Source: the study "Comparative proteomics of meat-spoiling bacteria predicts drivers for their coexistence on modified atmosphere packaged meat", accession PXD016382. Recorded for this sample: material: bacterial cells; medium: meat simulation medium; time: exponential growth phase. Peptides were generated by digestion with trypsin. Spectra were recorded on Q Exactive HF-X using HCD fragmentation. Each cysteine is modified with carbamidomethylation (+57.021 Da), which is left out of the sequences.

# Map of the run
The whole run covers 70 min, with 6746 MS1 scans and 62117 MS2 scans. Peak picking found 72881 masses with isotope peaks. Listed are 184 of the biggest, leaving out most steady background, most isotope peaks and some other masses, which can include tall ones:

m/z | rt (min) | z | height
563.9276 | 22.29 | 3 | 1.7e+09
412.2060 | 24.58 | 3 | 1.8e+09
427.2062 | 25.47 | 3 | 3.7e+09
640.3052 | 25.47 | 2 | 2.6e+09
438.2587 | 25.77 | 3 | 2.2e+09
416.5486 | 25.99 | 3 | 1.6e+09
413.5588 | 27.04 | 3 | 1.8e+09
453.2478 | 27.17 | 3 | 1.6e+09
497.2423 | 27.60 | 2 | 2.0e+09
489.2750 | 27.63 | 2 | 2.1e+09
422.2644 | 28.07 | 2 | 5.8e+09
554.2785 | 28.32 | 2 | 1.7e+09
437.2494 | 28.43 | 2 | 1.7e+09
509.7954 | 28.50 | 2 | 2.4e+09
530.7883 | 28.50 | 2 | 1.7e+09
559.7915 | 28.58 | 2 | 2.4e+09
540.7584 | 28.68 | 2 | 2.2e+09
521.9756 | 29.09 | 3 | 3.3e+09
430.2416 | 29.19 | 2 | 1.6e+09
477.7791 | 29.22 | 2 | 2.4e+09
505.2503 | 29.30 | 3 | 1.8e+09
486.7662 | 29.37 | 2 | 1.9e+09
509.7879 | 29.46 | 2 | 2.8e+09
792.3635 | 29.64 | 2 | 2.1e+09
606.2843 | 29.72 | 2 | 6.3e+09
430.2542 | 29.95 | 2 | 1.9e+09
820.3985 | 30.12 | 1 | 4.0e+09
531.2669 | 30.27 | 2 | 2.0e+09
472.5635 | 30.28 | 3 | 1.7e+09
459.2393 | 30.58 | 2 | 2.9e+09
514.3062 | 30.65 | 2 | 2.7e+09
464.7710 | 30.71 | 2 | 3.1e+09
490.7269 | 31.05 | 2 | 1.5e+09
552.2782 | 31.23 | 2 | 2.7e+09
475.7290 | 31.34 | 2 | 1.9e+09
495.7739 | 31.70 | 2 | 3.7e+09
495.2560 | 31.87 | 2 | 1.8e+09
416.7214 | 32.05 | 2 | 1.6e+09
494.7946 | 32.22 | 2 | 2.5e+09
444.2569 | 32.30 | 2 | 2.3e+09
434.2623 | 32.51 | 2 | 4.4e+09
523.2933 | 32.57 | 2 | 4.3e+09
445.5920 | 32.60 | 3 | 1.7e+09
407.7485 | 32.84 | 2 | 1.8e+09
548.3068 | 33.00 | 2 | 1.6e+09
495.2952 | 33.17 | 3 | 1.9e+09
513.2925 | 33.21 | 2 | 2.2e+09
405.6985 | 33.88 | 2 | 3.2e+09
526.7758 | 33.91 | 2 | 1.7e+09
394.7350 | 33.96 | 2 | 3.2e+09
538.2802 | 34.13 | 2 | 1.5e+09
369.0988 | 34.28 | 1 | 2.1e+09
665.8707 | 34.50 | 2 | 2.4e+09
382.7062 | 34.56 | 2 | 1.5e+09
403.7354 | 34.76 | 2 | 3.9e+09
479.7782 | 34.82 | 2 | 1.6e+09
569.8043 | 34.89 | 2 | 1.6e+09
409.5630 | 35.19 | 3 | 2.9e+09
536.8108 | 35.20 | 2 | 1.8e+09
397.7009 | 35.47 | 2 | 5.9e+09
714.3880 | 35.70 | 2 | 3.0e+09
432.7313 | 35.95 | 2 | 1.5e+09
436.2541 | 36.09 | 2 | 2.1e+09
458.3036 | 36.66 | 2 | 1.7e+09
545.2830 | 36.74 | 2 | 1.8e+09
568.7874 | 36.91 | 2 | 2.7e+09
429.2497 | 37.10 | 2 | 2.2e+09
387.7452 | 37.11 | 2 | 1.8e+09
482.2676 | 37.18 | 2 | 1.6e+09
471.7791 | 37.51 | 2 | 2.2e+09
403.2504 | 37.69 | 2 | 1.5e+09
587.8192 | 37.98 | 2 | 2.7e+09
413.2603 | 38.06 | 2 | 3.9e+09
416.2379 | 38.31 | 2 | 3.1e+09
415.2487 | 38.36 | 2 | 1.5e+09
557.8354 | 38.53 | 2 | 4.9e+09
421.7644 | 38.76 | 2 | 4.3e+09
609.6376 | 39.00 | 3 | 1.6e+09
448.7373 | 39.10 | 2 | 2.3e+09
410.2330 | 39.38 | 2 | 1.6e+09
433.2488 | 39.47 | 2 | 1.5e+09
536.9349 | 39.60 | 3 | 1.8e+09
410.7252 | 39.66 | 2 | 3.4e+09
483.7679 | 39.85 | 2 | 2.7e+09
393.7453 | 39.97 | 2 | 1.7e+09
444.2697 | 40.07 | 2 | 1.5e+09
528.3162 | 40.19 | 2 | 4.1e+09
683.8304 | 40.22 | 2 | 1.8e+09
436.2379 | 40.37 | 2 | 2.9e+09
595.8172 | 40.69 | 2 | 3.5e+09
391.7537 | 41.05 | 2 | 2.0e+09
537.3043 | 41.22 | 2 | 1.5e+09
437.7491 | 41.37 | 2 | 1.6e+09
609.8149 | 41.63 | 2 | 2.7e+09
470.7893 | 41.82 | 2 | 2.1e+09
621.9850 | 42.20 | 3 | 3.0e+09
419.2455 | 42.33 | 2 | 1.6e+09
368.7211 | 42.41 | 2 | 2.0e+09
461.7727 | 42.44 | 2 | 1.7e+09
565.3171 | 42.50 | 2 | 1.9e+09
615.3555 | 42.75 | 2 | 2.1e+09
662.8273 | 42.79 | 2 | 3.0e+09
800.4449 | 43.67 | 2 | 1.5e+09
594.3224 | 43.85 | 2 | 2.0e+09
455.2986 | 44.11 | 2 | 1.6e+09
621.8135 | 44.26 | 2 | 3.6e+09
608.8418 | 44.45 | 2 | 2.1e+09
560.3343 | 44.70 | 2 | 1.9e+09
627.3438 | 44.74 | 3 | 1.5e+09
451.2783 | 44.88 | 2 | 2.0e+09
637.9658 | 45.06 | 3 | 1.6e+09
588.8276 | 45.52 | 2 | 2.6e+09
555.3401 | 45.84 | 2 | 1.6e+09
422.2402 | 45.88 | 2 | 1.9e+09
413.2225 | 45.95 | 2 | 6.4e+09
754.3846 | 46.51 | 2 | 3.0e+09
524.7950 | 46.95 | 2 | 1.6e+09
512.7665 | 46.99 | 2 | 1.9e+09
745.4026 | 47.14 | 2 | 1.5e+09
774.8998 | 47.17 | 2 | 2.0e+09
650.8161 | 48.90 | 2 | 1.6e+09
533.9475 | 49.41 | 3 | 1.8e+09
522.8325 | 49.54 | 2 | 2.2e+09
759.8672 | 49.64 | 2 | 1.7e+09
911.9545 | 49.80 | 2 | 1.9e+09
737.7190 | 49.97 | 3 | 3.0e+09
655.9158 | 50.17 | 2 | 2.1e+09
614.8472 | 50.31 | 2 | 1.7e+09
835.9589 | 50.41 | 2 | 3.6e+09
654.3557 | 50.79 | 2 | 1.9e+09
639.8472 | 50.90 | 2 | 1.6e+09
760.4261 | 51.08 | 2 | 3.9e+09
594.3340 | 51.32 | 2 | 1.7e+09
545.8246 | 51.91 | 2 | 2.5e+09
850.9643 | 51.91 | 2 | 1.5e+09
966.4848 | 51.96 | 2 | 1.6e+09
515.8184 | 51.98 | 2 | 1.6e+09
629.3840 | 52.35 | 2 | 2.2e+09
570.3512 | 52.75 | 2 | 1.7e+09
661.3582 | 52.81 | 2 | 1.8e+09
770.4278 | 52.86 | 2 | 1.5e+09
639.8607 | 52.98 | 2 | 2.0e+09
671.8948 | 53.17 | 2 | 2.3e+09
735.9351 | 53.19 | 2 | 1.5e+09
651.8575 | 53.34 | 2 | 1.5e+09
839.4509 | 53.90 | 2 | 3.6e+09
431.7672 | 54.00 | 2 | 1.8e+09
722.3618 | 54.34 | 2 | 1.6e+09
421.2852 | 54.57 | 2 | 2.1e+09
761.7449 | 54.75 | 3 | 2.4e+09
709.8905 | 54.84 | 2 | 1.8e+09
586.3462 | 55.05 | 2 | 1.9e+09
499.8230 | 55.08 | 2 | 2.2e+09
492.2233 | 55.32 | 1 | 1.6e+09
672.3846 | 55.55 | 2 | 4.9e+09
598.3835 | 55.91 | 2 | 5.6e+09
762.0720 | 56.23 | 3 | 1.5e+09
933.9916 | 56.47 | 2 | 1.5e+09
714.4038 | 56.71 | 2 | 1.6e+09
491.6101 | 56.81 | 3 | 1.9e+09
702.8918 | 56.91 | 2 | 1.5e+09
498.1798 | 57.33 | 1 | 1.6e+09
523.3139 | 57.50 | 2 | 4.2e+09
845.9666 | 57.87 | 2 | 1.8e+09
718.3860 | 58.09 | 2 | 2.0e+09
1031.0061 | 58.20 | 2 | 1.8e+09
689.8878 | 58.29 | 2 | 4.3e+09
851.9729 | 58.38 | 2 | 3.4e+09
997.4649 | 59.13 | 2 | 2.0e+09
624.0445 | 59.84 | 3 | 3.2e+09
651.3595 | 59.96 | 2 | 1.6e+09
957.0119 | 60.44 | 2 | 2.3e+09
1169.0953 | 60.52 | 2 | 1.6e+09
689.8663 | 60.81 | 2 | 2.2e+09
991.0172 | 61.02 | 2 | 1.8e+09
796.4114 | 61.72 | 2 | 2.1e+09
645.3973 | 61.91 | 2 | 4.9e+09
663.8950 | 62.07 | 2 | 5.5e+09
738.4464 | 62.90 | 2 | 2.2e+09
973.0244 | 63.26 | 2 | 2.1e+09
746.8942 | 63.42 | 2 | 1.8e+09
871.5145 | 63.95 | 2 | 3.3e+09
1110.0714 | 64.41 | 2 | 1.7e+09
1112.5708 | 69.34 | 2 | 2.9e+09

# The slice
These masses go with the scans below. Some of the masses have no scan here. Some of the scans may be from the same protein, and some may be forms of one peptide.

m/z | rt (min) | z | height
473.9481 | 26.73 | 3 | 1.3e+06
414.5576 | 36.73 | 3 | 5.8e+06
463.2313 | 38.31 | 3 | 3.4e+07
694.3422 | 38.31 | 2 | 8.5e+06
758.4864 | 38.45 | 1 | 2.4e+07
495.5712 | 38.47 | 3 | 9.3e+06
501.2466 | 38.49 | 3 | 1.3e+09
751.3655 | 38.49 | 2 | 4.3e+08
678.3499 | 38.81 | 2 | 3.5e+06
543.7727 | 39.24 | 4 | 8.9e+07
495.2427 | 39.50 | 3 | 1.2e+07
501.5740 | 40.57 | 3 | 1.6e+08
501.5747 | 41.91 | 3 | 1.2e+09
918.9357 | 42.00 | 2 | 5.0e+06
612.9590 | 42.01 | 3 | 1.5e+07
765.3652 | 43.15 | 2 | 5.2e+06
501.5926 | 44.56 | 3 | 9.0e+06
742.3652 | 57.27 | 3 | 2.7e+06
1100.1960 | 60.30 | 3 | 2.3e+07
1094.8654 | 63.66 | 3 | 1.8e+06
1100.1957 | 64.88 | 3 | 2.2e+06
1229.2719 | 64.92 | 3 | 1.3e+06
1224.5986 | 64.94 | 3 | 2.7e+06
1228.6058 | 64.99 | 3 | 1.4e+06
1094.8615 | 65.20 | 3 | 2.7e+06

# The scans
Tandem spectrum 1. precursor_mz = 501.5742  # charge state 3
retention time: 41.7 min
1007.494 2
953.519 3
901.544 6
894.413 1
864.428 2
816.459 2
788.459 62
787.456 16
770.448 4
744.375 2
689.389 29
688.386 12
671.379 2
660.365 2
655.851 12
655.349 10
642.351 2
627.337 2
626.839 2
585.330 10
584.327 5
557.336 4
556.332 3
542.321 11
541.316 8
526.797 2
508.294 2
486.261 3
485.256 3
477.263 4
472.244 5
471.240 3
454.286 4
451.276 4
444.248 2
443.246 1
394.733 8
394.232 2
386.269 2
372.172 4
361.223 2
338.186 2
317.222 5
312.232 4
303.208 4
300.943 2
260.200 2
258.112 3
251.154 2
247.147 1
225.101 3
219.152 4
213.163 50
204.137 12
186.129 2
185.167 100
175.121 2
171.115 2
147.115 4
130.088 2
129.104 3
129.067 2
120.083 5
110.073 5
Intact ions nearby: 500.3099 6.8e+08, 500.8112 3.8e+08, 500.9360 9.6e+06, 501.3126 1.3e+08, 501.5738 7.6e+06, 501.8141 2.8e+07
Marked peaks: no ion series assigned
Best match: not identified

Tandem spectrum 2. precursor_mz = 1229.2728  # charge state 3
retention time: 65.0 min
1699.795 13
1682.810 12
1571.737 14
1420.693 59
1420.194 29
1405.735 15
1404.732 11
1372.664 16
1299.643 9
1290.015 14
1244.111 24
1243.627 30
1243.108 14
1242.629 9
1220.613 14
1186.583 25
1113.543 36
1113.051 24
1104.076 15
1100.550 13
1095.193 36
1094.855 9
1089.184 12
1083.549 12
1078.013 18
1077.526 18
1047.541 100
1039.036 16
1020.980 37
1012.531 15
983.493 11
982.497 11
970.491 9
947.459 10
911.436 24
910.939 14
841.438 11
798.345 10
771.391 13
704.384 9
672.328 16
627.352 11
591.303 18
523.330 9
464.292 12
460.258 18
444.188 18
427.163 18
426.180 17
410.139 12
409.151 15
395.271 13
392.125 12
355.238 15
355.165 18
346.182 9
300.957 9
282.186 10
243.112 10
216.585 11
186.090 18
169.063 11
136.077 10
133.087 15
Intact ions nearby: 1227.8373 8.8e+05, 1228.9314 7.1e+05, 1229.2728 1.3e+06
Marked peaks: 186.090: b2, 243.112: b3, 444.188: b5, 798.345: b8, 911.436: b9, 1242.629: b12, 1299.643: b13, 169.063: b2-NH3, 426.180: b5-H2O, 427.163: b5-NH3, 136.077: imm(Y), 1243.627: b12 13C
Best match: GQGSNPEQLFALGYSACFNSALEHIM[Oxidation]GQQKISGK with an M+2 precursor (speculative); or GQGSNPEQLFALGYSACFN[Deamidated]SALEHIM[Oxidation]GQQKISGK with an M+1 precursor (speculative); or GQGSNPEQLFALGYSACFNSALEHIM[Oxidation]GQQ[Deamidated]KISGK with an M+1 precursor (speculative)
Either deamidation, or the instrument picked a heavier isotope.
Protein: Organic hydroperoxide resistance protein (CKN69_08825, A0A2R7ZW27), if the peptide is right

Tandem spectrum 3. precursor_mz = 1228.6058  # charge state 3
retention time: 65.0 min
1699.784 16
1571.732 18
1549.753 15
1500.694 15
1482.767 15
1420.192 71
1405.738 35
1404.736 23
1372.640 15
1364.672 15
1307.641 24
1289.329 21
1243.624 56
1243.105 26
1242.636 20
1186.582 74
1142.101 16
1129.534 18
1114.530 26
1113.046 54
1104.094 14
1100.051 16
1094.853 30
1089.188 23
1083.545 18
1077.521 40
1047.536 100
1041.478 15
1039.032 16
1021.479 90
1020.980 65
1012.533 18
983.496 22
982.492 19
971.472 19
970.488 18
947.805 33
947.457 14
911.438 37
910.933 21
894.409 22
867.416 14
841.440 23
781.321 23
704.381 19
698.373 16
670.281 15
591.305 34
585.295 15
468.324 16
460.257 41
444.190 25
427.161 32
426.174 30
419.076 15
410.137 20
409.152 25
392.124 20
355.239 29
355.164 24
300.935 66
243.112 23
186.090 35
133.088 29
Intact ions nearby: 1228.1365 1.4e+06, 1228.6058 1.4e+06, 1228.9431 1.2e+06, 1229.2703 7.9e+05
Marked peaks: 186.090: b2, 243.112: b3, 444.190: b5, 670.281: b7, 911.438: b9, 1129.534: b11, 1242.636: b12, 1549.753: b15, 426.174: b5-H2O, 427.161: b5-NH3, 781.321: b8-NH3, 894.409: b9-NH3, 1041.478: b10-NH3
Best match: GQGSNPEQLFALGYSACFNSALEHIM[Oxidation]GQQKISGK (tentative)
Protein: Organic hydroperoxide resistance protein (CKN69_08825, A0A2R7ZW27), if the peptide is right

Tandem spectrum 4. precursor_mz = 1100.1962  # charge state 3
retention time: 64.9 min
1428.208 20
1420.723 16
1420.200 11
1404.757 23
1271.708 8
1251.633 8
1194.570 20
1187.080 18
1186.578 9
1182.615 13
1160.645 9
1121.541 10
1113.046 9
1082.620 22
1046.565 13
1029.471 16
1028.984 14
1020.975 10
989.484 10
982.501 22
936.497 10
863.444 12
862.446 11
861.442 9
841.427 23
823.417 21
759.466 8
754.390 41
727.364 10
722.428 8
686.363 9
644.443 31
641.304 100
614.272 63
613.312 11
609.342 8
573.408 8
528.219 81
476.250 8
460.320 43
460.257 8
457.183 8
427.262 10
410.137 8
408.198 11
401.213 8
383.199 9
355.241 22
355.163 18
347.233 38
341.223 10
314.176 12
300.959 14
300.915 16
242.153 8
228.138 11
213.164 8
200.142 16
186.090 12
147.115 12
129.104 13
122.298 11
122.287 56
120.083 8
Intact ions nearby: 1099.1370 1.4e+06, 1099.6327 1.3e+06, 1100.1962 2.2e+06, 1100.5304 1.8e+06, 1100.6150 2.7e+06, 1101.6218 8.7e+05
Marked peaks: 147.115: y1, 460.257: y4, 1028.984: y18++, 1194.570: y21++, 1428.208: y25++, 186.090: b2, 129.104: y1-H2O, 120.083: imm(F)
Best match: GQGSNPEQLFALGYSACFNSALEHIM[Oxidation]GQQK (tentative)
Protein: Organic hydroperoxide resistance protein (CKN69_08825, A0A2R7ZW27), if the peptide is right

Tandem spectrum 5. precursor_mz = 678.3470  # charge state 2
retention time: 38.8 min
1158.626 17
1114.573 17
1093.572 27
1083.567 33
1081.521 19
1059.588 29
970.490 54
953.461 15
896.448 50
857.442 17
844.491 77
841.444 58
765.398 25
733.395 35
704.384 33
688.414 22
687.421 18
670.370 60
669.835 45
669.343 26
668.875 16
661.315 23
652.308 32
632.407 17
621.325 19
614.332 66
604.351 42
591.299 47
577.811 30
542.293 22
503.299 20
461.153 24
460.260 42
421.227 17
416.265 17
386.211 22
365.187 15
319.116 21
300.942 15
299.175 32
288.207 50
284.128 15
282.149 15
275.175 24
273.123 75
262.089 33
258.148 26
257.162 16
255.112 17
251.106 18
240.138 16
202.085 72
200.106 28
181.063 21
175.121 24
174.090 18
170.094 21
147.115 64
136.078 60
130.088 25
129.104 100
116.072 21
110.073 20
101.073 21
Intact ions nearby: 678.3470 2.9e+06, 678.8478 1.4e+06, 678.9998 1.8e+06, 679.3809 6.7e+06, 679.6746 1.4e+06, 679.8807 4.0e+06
Marked peaks: 147.115: y1, 275.175: y2, 460.260: y4, 591.299: y5, 704.384: y6, 841.444: y7, 421.227: y7++, 970.490: y8, 1083.567: y9, 542.293: y9++, 577.811: y10++, 621.325: y11++, 202.085: b2, 273.123: b3, 386.211: b4, 652.308: b6, 765.398: b7, 896.448: b8, 953.461: b9, 1081.521: b10, 129.104: y1-H2O, 130.088: y1-NH3, 257.162: y2-H2O, 258.148: y2-NH3, 255.112: b3-H2O, 174.090: a2, 669.343: precursor-H2O++, 669.835: precursor-NH3++, 101.073: imm(Q), 110.073: imm(H)
Best match: NSALEHIMGQQK (firm)
Protein: Organic hydroperoxide resistance protein (CKN69_08825, A0A2R7ZW27)

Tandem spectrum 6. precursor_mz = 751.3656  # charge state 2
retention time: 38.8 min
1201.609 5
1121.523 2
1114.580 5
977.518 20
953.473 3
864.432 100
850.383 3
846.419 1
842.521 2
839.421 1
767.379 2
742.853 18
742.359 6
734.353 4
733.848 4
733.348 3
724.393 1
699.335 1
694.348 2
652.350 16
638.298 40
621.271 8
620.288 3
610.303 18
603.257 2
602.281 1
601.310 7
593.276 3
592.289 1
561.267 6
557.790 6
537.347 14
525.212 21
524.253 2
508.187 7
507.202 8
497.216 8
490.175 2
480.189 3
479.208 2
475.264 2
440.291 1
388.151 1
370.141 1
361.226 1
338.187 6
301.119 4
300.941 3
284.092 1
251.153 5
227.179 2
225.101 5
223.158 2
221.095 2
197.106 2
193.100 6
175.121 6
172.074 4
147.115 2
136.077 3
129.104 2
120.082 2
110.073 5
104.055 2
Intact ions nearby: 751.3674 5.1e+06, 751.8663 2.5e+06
Marked peaks: 175.121: y1, 361.226: y3, 652.350: y6, 767.379: y7, 864.432: y8, 977.518: y9, 1114.580: y10, 557.790: y10++, 1201.609: y11, 601.310: y11++, 694.348: y13++, 172.074: b2, 301.119: b3, 388.151: b4, 525.212: b5, 638.298: b6, 850.383: b8, 846.419: y8-H2O, 284.092: b3-NH3, 370.141: b4-H2O, 507.202: b5-H2O, 508.187: b5-NH3, 620.288: b6-H2O, 621.271: b6-NH3, 497.216: a5, 610.303: a6, 742.359: precursor-H2O++, 742.853: precursor-NH3++, 197.106: internal SH-CO, 223.158: internal HL-CO, 225.101: internal SH, 251.153: internal HL, 338.187: internal SHL, 110.073: imm(H), 120.082: imm(F)
Best match: NGESHLPDGSFSVR (firm)
Protein: Organic hydroperoxide resistance protein (CKN69_08825, A0A2R7ZW27)

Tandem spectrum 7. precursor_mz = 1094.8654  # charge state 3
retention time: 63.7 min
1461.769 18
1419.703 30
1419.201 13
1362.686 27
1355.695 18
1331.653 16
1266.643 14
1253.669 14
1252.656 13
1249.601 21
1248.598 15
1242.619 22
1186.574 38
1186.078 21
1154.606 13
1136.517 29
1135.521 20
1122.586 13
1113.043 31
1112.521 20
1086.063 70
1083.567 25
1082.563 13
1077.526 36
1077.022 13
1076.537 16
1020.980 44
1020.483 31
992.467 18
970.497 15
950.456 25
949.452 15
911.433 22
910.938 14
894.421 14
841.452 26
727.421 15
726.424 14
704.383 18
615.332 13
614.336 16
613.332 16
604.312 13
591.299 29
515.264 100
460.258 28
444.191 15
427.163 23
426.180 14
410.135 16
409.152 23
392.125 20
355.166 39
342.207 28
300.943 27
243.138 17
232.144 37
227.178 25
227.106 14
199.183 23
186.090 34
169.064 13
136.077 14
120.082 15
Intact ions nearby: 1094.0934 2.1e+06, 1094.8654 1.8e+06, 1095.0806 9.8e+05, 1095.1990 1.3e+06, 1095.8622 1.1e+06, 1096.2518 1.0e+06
Relative to scan 5, this peptide measures about 1926.89 Da heavier. The peaks in common include scan 5's y4, y5, y6, y7, y8 and y9.
Marked peaks: 460.258: y4, 591.299: y5, 704.383: y6, 841.452: y7, 970.497: y8, 1083.567: y9, 1154.606: y10, 1355.695: y12, 910.938: y16++, 992.467: y17++, 1020.980: y18++, 1077.526: y19++, 1113.043: y20++, 1186.574: y21++, 186.090: b2, 444.191: b5, 911.433: b9, 1242.619: b12, 169.064: b2-NH3, 426.180: b5-H2O, 427.163: b5-NH3, 1112.521: b11-NH3, 355.166: internal PEQ, 120.082: imm(F), 136.077: imm(Y)
Best match: GQGSNPEQLFALGYSACFNSALEHIMGQQK (good)
Protein: Organic hydroperoxide resistance protein (CKN69_08825, A0A2R7ZW27)
Looks chimeric with: EIVVGDIVLLDAGDYVPADGR [z=2] - 232.144: y2, 243.138: b2, 342.207: b3, 515.264: y5, 614.336: y6, 949.452: y9, 1020.483: y10, 1135.521: y11, 1248.598: y12

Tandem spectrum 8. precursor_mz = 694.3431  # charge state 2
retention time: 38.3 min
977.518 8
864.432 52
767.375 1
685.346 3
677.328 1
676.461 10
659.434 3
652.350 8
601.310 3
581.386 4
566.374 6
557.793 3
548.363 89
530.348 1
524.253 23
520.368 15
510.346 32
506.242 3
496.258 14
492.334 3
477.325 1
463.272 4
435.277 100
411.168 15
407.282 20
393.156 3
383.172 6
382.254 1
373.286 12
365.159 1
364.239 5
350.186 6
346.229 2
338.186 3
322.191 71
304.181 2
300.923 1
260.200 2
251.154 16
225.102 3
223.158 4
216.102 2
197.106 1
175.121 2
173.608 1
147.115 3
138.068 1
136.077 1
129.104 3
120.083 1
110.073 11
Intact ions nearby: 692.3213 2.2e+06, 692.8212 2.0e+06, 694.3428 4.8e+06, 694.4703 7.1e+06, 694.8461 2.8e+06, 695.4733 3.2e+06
Relative to scan 6, this peptide measures about 114.04 Da lighter. Recurring here: scan 6's y1, y6, y7, y8, y9, y10++ and y11++. Shifted by that mass: that scan's b5 to 411.168 (b4 here), b6 to 524.253 (b5 here).
Marked peaks: 175.121: y1, 652.350: y6, 767.375: y7, 864.432: y8, 977.518: y9, 557.793: y10++, 601.310: y11++, 411.168: b4, 524.253: b5, 393.156: b4-H2O, 506.242: b5-H2O, 383.172: a4, 496.258: a5, 338.186: internal SHL, 110.073: imm(H), 120.083: imm(F)
Best match: GESHLPDGSFSVR (firm)
Protein: Organic hydroperoxide resistance protein (CKN69_08825, A0A2R7ZW27)

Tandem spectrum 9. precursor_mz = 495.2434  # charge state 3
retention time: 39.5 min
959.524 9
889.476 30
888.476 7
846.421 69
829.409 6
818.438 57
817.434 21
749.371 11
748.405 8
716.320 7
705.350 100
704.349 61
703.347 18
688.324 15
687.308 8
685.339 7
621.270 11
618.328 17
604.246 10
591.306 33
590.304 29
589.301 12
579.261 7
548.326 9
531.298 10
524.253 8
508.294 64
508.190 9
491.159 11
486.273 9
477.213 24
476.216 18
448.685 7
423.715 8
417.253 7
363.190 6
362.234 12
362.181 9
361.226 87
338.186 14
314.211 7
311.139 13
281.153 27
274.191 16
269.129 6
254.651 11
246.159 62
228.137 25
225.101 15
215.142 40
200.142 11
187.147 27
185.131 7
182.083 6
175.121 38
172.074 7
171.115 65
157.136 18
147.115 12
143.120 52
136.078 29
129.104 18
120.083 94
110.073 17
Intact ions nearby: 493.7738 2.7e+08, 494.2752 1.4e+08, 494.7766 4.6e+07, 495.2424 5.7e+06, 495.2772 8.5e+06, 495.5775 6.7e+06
Against scan 6, this peptide measures about 18.01 Da lighter. Recurring here: scan 6's b2, y1 and y3. Shifted by that mass, divided by the ion's charge: scan 6's y7 to 749.371, y8 to 846.421, y13++ to 685.339.
Marked peaks: 175.121: y1, 274.191: y2, 361.226: y3, 508.294: y4, 254.651: y4++, 749.371: y7, 846.421: y8, 423.715: y8++, 685.339: y13++, 172.074: b2, 508.190: b5-NH3, 621.270: b6-NH3, 311.139: b6-NH3++, 338.186: internal SHL, 110.073: imm(H), 120.083: imm(F)
Best match: NGESHLPD[Dehydrated]GSFSVR (tentative); or NGESHLPDGS[Dehydrated]FSVR (tentative)
The fragments leave the site open.
Protein: Organic hydroperoxide resistance protein (CKN69_08825, A0A2R7ZW27)

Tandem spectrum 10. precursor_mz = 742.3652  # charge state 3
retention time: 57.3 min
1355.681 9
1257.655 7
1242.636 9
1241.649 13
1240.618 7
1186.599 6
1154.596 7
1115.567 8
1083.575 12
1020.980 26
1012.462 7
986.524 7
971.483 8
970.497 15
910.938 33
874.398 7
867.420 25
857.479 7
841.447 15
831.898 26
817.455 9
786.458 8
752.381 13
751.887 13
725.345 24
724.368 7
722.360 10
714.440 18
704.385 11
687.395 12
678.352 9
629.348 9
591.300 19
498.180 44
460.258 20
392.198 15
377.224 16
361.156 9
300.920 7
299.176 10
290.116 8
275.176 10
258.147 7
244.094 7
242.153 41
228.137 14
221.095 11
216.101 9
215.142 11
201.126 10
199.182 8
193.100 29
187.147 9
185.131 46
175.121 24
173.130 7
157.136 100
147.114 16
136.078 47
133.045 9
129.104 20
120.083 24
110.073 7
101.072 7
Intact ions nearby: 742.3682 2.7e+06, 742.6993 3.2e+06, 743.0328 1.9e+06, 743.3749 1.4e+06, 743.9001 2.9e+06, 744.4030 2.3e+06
Relative to scan 5, this peptide measures about 869.39 Da heavier. The peaks in common include that scan's y1, y2, y4, y5, y6, y7, y8 and y9.
Marked peaks: 147.114: y1, 275.176: y2, 460.258: y4, 591.300: y5, 704.385: y6, 841.447: y7, 970.497: y8, 1083.575: y9, 1241.649: y11, 1355.681: y12, 678.352: y12++, 751.887: y13++, 831.898: y14++, 867.420: y15++, 910.938: y16++, 1020.980: y18++, 185.131: b2, 242.153: b3, 129.104: y1-H2O, 258.147: y2-NH3, 1012.462: y18-NH3++, 157.136: a2, 193.100: internal GY-CO, 221.095: internal GY, 101.072: imm(Q), 110.073: imm(H), 120.083: imm(F), 133.045: imm(C(cam)), 136.078: imm(Y), 752.381: y13++ 13C
Best match: ALGYSACFNSALEHIMGQQK (firm)
Protein: Organic hydroperoxide resistance protein (CKN69_08825, A0A2R7ZW27)

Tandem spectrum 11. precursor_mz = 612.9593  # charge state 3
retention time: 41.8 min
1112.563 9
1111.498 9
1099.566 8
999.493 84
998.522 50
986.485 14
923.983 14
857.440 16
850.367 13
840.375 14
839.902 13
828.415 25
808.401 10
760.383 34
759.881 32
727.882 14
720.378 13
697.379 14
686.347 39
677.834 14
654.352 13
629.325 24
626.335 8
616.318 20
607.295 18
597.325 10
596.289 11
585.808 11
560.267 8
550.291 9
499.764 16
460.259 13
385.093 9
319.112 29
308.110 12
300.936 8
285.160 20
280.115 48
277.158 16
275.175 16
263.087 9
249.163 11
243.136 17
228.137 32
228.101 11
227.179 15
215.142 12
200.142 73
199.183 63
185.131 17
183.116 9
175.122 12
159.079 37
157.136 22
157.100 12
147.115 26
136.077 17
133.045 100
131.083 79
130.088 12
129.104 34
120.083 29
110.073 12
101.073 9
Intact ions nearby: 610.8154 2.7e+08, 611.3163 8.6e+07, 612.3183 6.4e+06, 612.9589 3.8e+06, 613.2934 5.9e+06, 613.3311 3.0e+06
Compared with scan 10, this peptide measures about 388.22 Da lighter. The peaks in common include scan 10's y1, y2 and y4.
Marked peaks: 147.115: y1, 275.175: y2, 460.259: y4, 607.295: y5, 720.378: y6, 857.440: y7, 986.485: y8, 1099.566: y9, 550.291: y9++, 585.808: y10++, 629.325: y11++, 686.347: y12++, 759.881: y13++, 839.902: y14++, 560.267: y14+++, 159.079: b2, 319.112: b3, 129.104: y1-H2O, 130.088: y1-NH3, 597.325: y11-CH4SO++, 654.352: y12-CH4SO++, 677.834: y12-NH3++, 727.882: y13-CH4SO++, 131.083: a2, 101.073: imm(Q), 110.073: imm(H), 120.083: imm(F), 133.045: imm(C(cam)), 760.383: y13++ 13C
Best match: SACFNSALEHIM[Oxidation]GQQK (firm)
Protein: Organic hydroperoxide resistance protein (CKN69_08825, A0A2R7ZW27)

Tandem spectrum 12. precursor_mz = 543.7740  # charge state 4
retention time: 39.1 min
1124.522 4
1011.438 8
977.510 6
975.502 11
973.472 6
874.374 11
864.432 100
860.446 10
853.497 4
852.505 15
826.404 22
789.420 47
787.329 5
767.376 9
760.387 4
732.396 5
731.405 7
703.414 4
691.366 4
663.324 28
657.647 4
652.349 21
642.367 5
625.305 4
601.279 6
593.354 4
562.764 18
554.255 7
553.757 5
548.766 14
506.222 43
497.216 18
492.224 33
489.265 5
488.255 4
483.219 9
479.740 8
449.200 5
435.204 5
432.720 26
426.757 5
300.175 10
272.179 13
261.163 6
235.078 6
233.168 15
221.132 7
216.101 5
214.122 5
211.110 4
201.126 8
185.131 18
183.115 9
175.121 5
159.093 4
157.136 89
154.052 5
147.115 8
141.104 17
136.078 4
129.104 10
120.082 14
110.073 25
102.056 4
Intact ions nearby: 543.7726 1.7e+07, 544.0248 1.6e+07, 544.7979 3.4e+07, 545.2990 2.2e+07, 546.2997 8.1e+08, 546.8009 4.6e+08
Compared with scan 6, this peptide measures about 670.35 Da heavier. Shared peaks include that scan's y1, y6, y7, y8 and y9.
Marked peaks: 175.121: y1, 652.349: y6, 767.376: y7, 864.432: y8, 432.720: y8++, 977.510: y9, 489.265: y9++, 625.305: y18+++, 663.324: y19+++, 185.131: b2, 157.136: a2, 216.101: internal NT, 102.056: imm(E), 110.073: imm(H), 120.082: imm(F)
Best match: AINTGGRN[Deamidated]GESHLPDGSFSVR (fair); or AIN[Deamidated]TGGRNGESHLPDGSFSVR (speculative)
The fragments leave the site open.
Protein: Organic hydroperoxide resistance protein (CKN69_08825, A0A2R7ZW27), if the peptide is right

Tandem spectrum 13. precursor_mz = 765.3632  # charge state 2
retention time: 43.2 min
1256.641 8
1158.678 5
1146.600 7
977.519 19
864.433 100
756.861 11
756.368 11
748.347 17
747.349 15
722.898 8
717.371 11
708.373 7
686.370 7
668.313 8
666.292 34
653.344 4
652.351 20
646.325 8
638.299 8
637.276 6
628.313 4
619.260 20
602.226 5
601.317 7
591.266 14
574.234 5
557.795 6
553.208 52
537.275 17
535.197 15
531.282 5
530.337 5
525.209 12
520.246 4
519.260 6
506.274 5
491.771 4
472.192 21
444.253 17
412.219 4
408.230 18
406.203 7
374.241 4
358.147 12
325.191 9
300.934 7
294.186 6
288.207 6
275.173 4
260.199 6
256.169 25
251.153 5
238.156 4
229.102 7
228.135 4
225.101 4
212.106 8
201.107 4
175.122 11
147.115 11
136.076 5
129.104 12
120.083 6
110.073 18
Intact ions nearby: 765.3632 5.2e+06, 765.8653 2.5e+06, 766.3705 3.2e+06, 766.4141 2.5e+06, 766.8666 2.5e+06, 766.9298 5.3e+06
Marked peaks: 175.122: y1, 652.351: y6, 864.433: y8, 977.519: y9, 557.795: y10++, 553.208: b5, 666.292: b6, 535.197: b5-H2O, 525.209: a5, 638.299: a6, 110.073: imm(H), 120.083: imm(F)
Best match: [Formyl]-NGESHLPDGSFSVR (speculative)
Protein: Organic hydroperoxide resistance protein (CKN69_08825, A0A2R7ZW27), if the peptide is right

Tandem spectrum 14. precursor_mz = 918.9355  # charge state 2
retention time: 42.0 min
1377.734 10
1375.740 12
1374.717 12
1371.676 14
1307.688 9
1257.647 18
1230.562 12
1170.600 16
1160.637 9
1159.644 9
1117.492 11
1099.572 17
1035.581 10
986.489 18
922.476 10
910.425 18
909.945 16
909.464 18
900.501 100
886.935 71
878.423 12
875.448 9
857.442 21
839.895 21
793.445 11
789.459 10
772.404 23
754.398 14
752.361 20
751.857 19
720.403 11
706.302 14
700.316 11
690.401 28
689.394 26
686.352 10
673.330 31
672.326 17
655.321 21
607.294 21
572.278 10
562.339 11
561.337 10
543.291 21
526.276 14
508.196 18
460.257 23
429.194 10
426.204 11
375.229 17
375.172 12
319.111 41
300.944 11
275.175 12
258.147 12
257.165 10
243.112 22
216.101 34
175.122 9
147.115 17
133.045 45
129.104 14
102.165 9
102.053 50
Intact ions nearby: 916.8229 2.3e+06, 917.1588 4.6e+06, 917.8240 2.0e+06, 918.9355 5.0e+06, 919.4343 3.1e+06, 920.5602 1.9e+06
The same neutral mass as scan 11, at another charge and at about the same time. The peaks in common include scan 11's y2, y4, y5, y7, y8, y9, y12++ and y14++.
Marked peaks: 147.115: y1, 275.175: y2, 460.257: y4, 607.294: y5, 857.442: y7, 986.489: y8, 1099.572: y9, 1170.600: y10, 1257.647: y11, 1371.676: y12, 686.352: y12++, 839.895: y14++, 319.111: b3, 1117.492: b10, 1230.562: b11, 129.104: y1-H2O, 257.165: y2-H2O, 258.147: y2-NH3, 793.445: y7-CH4SO, 1307.688: y12-CH4SO, 886.935: precursor-CH4SO++, 909.945: precursor-H2O++, 910.425: precursor-NH3++, 133.045: imm(C(cam))
Best match: SACFNSALEHIM[Oxidation]GQQK (firm)
Protein: Organic hydroperoxide resistance protein (CKN69_08825, A0A2R7ZW27)

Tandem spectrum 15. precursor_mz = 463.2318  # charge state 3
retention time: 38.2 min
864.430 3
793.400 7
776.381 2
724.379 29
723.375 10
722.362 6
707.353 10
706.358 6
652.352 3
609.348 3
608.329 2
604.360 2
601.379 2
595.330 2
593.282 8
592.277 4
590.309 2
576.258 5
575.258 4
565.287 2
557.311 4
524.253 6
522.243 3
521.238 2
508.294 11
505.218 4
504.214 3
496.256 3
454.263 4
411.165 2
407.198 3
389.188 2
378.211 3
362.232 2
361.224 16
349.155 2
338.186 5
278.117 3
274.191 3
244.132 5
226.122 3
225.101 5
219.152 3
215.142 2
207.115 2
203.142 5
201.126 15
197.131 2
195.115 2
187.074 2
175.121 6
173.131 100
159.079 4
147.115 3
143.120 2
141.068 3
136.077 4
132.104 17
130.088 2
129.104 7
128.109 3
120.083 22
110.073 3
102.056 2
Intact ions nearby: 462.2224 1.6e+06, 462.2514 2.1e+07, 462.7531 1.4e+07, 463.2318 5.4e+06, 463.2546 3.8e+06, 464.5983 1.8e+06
The same neutral mass as scan 8, at another charge and at about the same time. The peaks in common include that scan's b4, b5, y1, y6 and y8.
Marked peaks: 175.121: y1, 274.191: y2, 361.224: y3, 508.294: y4, 595.330: y5, 652.352: y6, 864.430: y8, 187.074: b2, 411.165: b4, 524.253: b5, 159.079: a2, 496.256: a5, 338.186: internal SHL, 504.214: internal PDGSF, 102.056: imm(E), 110.073: imm(H), 120.083: imm(F)
Best match: GESHLPDGSFSVR (firm)
Protein: Organic hydroperoxide resistance protein (CKN69_08825, A0A2R7ZW27)

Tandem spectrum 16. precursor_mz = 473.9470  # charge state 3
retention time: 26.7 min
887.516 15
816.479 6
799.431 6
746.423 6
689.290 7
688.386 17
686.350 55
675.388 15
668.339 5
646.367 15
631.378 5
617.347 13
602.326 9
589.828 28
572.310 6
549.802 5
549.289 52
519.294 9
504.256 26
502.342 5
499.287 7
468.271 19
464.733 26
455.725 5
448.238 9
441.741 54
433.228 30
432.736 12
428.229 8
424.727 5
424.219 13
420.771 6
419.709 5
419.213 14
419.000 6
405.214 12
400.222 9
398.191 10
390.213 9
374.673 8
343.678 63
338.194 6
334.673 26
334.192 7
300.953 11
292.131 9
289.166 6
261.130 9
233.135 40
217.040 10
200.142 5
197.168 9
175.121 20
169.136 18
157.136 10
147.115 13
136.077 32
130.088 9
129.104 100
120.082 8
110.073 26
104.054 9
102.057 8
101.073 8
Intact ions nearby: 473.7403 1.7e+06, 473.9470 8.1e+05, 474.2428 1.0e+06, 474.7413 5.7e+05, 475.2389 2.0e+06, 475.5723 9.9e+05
Marked peaks: 175.121: y1, 289.166: y3, 390.213: y4, 504.256: y5, 617.347: y6, 688.386: y7, 816.479: y8, 887.516: y9, 589.828: y11++, 646.367: y12++, 400.222: y8-NH3++, 499.287: y10-H2O++, 468.271: precursor-NH3+++, 101.073: imm(Q), 136.077: imm(Y)
Best match: KLYQAKAINTGGR (firm)
Protein: Organic hydroperoxide resistance protein (CKN69_08825, A0A2R7ZW27)
Looks chimeric with: M[Oxidation]LHTCIR [z=2] - 261.130: b2, 398.191: b3, 448.238: y3, 549.289: y4, 686.350: y5, 799.431: y6

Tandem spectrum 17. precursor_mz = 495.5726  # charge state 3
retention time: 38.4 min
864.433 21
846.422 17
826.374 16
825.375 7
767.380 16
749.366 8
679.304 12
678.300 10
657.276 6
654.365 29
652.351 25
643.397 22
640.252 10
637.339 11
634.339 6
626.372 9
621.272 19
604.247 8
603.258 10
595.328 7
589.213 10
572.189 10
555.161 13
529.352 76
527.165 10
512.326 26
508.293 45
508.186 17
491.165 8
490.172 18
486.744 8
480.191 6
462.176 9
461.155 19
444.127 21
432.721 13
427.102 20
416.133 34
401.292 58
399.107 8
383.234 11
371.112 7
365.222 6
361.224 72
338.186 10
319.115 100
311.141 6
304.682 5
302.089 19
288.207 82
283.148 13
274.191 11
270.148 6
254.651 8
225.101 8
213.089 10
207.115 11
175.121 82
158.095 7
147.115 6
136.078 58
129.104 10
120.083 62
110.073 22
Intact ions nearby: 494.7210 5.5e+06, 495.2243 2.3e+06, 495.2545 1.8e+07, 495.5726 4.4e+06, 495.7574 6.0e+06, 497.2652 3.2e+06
Relative to scan 6, the neutral mass is about 17.02 Da lighter. The peaks in common include that scan's y1, y3, y6, y7 and y8. Shifted by that mass: scan 6's b5 to 508.186, b6 to 621.272.
Marked peaks: 175.121: y1, 274.191: y2, 361.224: y3, 508.293: y4, 254.651: y4++, 595.328: y5, 652.351: y6, 767.380: y7, 864.433: y8, 432.721: y8++, 508.186: b5, 621.272: b6, 311.141: b6++, 158.095: y1-NH3, 634.339: y6-H2O, 749.366: y7-H2O, 846.422: y8-H2O, 490.172: b5-H2O, 603.258: b6-H2O, 604.247: b6-NH3, 480.191: a5, 338.186: internal SHL, 110.073: imm(H), 120.083: imm(F)
Best match: N[Ammonia-loss]GESHLPDGSFSVR (fair)
Protein: Organic hydroperoxide resistance protein (CKN69_08825, A0A2R7ZW27), if the peptide is right

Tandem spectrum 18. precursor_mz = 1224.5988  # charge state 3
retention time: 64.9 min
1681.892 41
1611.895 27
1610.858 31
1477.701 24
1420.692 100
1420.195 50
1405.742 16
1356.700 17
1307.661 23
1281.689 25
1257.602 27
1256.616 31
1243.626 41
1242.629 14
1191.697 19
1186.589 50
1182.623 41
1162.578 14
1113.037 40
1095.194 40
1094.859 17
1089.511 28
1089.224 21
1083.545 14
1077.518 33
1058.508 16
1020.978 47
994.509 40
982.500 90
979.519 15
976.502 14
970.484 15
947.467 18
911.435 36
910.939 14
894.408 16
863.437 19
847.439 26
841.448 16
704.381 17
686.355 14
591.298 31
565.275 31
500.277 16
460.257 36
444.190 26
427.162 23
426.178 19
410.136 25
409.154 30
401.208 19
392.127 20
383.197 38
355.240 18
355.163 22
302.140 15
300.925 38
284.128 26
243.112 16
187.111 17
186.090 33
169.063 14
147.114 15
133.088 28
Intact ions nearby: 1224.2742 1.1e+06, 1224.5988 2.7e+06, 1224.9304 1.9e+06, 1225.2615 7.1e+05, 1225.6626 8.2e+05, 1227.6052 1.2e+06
Against scan 7, the neutral mass is about 389.20 Da heavier. Shared peaks include that scan's y5, y6, y7, y8, y16++, y18++, y19++ and y20++.
Marked peaks: 147.114: y1, 460.257: y4, 591.298: y5, 704.381: y6, 841.448: y7, 970.484: y8, 910.939: y16++, 1020.978: y18++, 1077.518: y19++, 1113.037: y20++, 1420.195: y25++, 1420.692: y25++ 13C
Best match: M[Oxidation]GGKGQGSNPEQLFALGYSACFNSALEHIMGQQK (good)
Protein: Organic hydroperoxide resistance protein (CKN69_08825, A0A2R7ZW27)

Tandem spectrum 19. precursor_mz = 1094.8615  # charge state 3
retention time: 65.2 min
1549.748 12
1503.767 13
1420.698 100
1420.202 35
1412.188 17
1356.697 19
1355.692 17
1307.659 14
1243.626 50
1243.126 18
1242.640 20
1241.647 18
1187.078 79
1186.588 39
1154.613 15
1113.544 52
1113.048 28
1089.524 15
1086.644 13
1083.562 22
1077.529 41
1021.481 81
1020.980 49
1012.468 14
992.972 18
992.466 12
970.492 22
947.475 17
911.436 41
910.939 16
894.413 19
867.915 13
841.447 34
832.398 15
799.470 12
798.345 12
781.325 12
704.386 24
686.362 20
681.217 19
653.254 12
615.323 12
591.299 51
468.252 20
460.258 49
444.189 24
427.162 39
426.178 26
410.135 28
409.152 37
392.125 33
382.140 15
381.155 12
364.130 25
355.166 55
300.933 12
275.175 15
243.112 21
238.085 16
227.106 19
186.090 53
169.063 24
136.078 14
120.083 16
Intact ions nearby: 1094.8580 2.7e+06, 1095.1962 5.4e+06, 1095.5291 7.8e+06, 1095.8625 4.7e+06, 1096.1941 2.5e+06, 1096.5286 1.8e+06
The same precursor as scan 7, but 2 min later. The peaks in common include that scan's y10, y12, y16++, y17++, y18++, y19++, y20++ and y21++.
Marked peaks: 275.175: y2, 460.258: y4, 591.299: y5, 704.386: y6, 841.447: y7, 970.492: y8, 1154.613: y10, 1241.647: y11, 1355.692: y12, 910.939: y16++, 992.466: y17++, 1020.980: y18++, 1077.529: y19++, 1113.048: y20++, 1186.588: y21++, 1243.126: y22++, 1420.202: y25++, 186.090: b2, 243.112: b3, 444.189: b5, 798.345: b8, 911.436: b9, 1549.748: b15, 1012.468: y18-NH3++, 169.063: b2-NH3, 426.178: b5-H2O, 427.162: b5-NH3, 781.325: b8-NH3, 894.413: b9-NH3, 227.106: internal PE, 355.166: internal PEQ, 468.252: internal PEQL, 615.323: internal PEQLF, 686.362: internal PEQLFA, 120.083: imm(F), 136.078: imm(Y), 992.972: y17++ 13C, 1021.481: y18++ 13C, 1113.544: y20++ 13C, 1242.640: y11 13C, 1243.626: y22++ 13C, 1356.697: y12 13C, 1420.698: y25++ 13C
Best match: GQGSNPEQLFALGYSACFNSALEHIMGQQK (firm)
Protein: Organic hydroperoxide resistance protein (CKN69_08825, A0A2R7ZW27)

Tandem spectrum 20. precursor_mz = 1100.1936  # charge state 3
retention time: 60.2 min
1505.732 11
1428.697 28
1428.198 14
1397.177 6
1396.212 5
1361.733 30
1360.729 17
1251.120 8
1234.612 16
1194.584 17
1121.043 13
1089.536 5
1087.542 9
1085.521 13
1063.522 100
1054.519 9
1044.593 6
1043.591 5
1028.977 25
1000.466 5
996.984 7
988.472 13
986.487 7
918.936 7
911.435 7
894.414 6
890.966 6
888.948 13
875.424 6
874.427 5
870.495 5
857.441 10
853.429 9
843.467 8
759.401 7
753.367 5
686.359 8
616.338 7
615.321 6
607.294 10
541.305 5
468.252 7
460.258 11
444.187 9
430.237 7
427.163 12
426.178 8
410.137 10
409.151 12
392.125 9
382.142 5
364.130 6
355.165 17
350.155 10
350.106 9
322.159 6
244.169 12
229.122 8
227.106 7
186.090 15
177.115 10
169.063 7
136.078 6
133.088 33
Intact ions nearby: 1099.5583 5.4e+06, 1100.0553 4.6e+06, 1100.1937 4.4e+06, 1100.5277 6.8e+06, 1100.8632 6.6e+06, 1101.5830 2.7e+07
Against scan 7, the neutral mass is about 15.98 Da heavier. The peaks in common include that scan's b2, b5, b9 and y4. Moved by the same mass, divided by the ion's charge: scan 7's y5 to 607.294, y7 to 857.441, y8 to 986.487, y16++ to 918.936, y17++ to 1000.466.
Marked peaks: 460.258: y4, 607.294: y5, 857.441: y7, 986.487: y8, 875.424: y15++, 918.936: y16++, 1000.466: y17++, 1028.977: y18++, 1085.521: y19++, 1121.043: y20++, 1194.584: y21++, 1251.120: y22++, 1428.198: y25++, 186.090: b2, 444.187: b5, 911.435: b9, 996.984: y18-CH4SO++, 169.063: b2-NH3, 426.178: b5-H2O, 427.163: b5-NH3, 894.414: b9-NH3, 355.165: internal PEQ, 468.252: internal PEQL, 615.321: internal PEQLF, 686.359: internal PEQLFA, 136.078: imm(Y), 1428.697: y25++ 13C
Best match: GQGSNPEQLFALGYSACFNSALEHIM[Oxidation]GQQK (good)
Protein: Organic hydroperoxide resistance protein (CKN69_08825, A0A2R7ZW27)
Looks chimeric with: DLISM[Oxidation]DFPGYSIGGLSVGEPK [z=2] - 229.122: b2, 244.169: y2, 430.237: y4, 616.338: y6, 843.467: y9, 1043.591: y11, 1360.729: y14

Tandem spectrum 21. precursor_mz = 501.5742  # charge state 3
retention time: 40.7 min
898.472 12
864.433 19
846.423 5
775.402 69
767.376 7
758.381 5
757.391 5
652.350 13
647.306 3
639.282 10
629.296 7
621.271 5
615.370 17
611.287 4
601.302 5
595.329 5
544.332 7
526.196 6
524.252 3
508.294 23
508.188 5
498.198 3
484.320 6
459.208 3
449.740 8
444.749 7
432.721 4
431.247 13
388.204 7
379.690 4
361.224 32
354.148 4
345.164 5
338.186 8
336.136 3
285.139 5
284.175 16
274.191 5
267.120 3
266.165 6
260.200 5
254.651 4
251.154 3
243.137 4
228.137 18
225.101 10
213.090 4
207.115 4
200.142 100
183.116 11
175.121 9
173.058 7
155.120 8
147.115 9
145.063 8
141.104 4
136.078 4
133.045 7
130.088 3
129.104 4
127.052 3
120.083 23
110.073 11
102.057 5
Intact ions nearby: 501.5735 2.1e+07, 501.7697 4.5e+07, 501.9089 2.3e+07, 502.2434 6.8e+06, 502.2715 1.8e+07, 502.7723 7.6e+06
Against scan 6, this peptide measures about 0.98 Da heavier. Recurring here: scan 6's y1, y3, y6, y7 and y8. Moved by the same mass: scan 6's b2 to 173.058, b5 to 526.196, b6 to 639.282.
Marked peaks: 175.121: y1, 274.191: y2, 361.224: y3, 508.294: y4, 254.651: y4++, 595.329: y5, 652.350: y6, 767.376: y7, 864.433: y8, 432.721: y8++, 173.058: b2, 526.196: b5, 639.282: b6, 846.423: y8-H2O, 508.188: b5-H2O, 621.271: b6-H2O, 145.063: a2, 498.198: a5, 611.287: a6, 336.136: internal ESH-H2O, 338.186: internal SHL, 354.148: internal ESH, 102.057: imm(E), 110.073: imm(H), 120.083: imm(F)
Best match: N[Deamidated]GESHLPDGSFSVR (firm)
Protein: Organic hydroperoxide resistance protein (CKN69_08825, A0A2R7ZW27)

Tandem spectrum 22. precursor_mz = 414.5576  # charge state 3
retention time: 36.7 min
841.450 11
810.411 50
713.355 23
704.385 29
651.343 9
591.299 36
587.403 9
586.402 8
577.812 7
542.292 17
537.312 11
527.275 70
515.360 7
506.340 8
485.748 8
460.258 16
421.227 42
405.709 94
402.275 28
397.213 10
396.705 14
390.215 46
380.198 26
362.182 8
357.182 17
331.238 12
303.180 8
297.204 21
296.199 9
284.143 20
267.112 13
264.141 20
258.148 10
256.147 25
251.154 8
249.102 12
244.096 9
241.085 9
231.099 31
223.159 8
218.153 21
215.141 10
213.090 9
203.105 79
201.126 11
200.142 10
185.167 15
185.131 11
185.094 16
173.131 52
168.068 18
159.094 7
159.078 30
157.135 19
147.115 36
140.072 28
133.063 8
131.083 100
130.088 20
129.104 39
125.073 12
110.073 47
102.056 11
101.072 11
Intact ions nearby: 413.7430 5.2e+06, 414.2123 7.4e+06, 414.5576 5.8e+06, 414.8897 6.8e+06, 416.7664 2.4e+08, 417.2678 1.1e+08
Against scan 5, the neutral mass is about 114.03 Da lighter. The peaks in common include that scan's y1, y4, y5, y6, y7, y7++, y9++ and y10++.
Marked peaks: 147.115: y1, 460.258: y4, 591.299: y5, 704.385: y6, 841.450: y7, 421.227: y7++, 485.748: y8++, 542.292: y9++, 577.812: y10++, 159.078: b2, 129.104: y1-H2O, 130.088: y1-NH3, 258.148: y2-NH3, 131.083: a2, 380.198: internal LEH, 101.072: imm(Q), 102.056: imm(E), 110.073: imm(H)
Best match: SALEHIMGQQK (good)
Protein: Organic hydroperoxide resistance protein (CKN69_08825, A0A2R7ZW27)

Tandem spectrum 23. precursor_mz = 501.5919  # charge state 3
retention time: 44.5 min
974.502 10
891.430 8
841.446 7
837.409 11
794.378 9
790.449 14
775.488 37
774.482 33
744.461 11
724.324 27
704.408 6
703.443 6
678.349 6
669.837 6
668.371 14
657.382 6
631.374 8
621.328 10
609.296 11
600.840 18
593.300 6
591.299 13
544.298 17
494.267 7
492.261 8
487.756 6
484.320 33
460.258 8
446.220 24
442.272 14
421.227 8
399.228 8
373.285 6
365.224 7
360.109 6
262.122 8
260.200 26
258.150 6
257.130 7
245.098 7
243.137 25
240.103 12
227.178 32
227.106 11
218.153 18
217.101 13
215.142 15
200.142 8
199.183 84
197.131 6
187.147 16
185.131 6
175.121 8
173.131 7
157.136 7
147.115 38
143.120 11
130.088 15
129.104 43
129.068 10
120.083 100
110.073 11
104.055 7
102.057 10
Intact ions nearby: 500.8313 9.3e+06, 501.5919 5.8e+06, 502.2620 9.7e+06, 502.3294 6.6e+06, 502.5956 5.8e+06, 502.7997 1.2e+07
Compared with scan 5, the neutral mass is about 147.07 Da heavier. The peaks in common include scan 5's y1, y4, y5, y7, y7++ and y11++.
Marked peaks: 147.115: y1, 460.258: y4, 591.299: y5, 841.446: y7, 421.227: y7++, 621.328: y11++, 678.349: y12++, 262.122: b2, 129.104: y1-H2O, 130.088: y1-NH3, 258.150: y2-NH3, 669.837: y12-NH3++, 245.098: b2-NH3, 102.057: imm(E), 104.055: imm(M), 110.073: imm(H), 120.083: imm(F)
Best match: FNSALEHIMGQQK (firm)
Protein: Organic hydroperoxide resistance protein (CKN69_08825, A0A2R7ZW27)

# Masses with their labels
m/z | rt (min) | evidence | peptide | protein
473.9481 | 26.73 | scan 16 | KLYQAKAINTGGR | Organic hydroperoxide resistance protein (A0A2R7ZW27)
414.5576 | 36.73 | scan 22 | SALEHIMGQQK | Organic hydroperoxide resistance protein (A0A2R7ZW27)
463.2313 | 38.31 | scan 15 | GESHLPDGSFSVR | Organic hydroperoxide resistance protein (A0A2R7ZW27)
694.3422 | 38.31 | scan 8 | GESHLPDGSFSVR | Organic hydroperoxide resistance protein (A0A2R7ZW27)
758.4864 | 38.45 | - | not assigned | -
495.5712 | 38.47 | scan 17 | N[Ammonia-loss]GESHLPDGSFSVR (uncertain) | Organic hydroperoxide resistance protein (A0A2R7ZW27), if the peptide is right
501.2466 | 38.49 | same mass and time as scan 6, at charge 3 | NGESHLPDGSFSVR | Organic hydroperoxide resistance protein (A0A2R7ZW27)
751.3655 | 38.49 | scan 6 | NGESHLPDGSFSVR | Organic hydroperoxide resistance protein (A0A2R7ZW27)
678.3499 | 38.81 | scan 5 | NSALEHIMGQQK | Organic hydroperoxide resistance protein (A0A2R7ZW27)
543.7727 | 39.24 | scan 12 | AINTGGRN[Deamidated]GESHLPDGSFSVR (uncertain) | Organic hydroperoxide resistance protein (A0A2R7ZW27), if the peptide is right
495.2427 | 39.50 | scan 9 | NGESHLPD[Dehydrated]GSFSVR (site uncertain) | Organic hydroperoxide resistance protein (A0A2R7ZW27)
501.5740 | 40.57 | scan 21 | N[Deamidated]GESHLPDGSFSVR | Organic hydroperoxide resistance protein (A0A2R7ZW27)
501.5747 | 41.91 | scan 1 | not assigned | -
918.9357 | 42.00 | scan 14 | SACFNSALEHIM[Oxidation]GQQK | Organic hydroperoxide resistance protein (A0A2R7ZW27)
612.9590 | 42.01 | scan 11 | SACFNSALEHIM[Oxidation]GQQK | Organic hydroperoxide resistance protein (A0A2R7ZW27)
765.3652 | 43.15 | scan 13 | [Formyl]-NGESHLPDGSFSVR (only a guess) | Organic hydroperoxide resistance protein (A0A2R7ZW27), if the peptide is right
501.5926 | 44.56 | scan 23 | FNSALEHIMGQQK | Organic hydroperoxide resistance protein (A0A2R7ZW27)
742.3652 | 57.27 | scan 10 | ALGYSACFNSALEHIMGQQK | Organic hydroperoxide resistance protein (A0A2R7ZW27)
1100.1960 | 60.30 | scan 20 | GQGSNPEQLFALGYSACFNSALEHIM[Oxidation]GQQK | Organic hydroperoxide resistance protein (A0A2R7ZW27)
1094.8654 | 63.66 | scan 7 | GQGSNPEQLFALGYSACFNSALEHIMGQQK | Organic hydroperoxide resistance protein (A0A2R7ZW27)
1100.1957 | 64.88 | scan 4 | GQGSNPEQLFALGYSACFNSALEHIM[Oxidation]GQQK (uncertain) | Organic hydroperoxide resistance protein (A0A2R7ZW27), if the peptide is right
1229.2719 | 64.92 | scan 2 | GQGSNPEQLFALGYSACFNSALEHIM[Oxidation]GQQKISGK with an M+2 precursor (only a guess) | Organic hydroperoxide resistance protein (A0A2R7ZW27), if the peptide is right
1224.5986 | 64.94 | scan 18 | M[Oxidation]GGKGQGSNPEQLFALGYSACFNSALEHIMGQQK | Organic hydroperoxide resistance protein (A0A2R7ZW27)
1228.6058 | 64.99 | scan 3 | GQGSNPEQLFALGYSACFNSALEHIM[Oxidation]GQQKISGK (uncertain) | Organic hydroperoxide resistance protein (A0A2R7ZW27), if the peptide is right
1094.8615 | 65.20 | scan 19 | GQGSNPEQLFALGYSACFNSALEHIMGQQK | Organic hydroperoxide resistance protein (A0A2R7ZW27)

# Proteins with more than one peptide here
- Scans 5, 6, 7, 8, 9, 10, 11, 14, 15, 16, 18, 19, 20, 21, 22 and 23: 10 peptides of Organic hydroperoxide resistance protein (CKN69_08825, A0A2R7ZW27). These scans cover residues 6-32 and 39-72 of its 144 residues. Scans 2, 3, 4, 12, 13 and 17 may belong here too.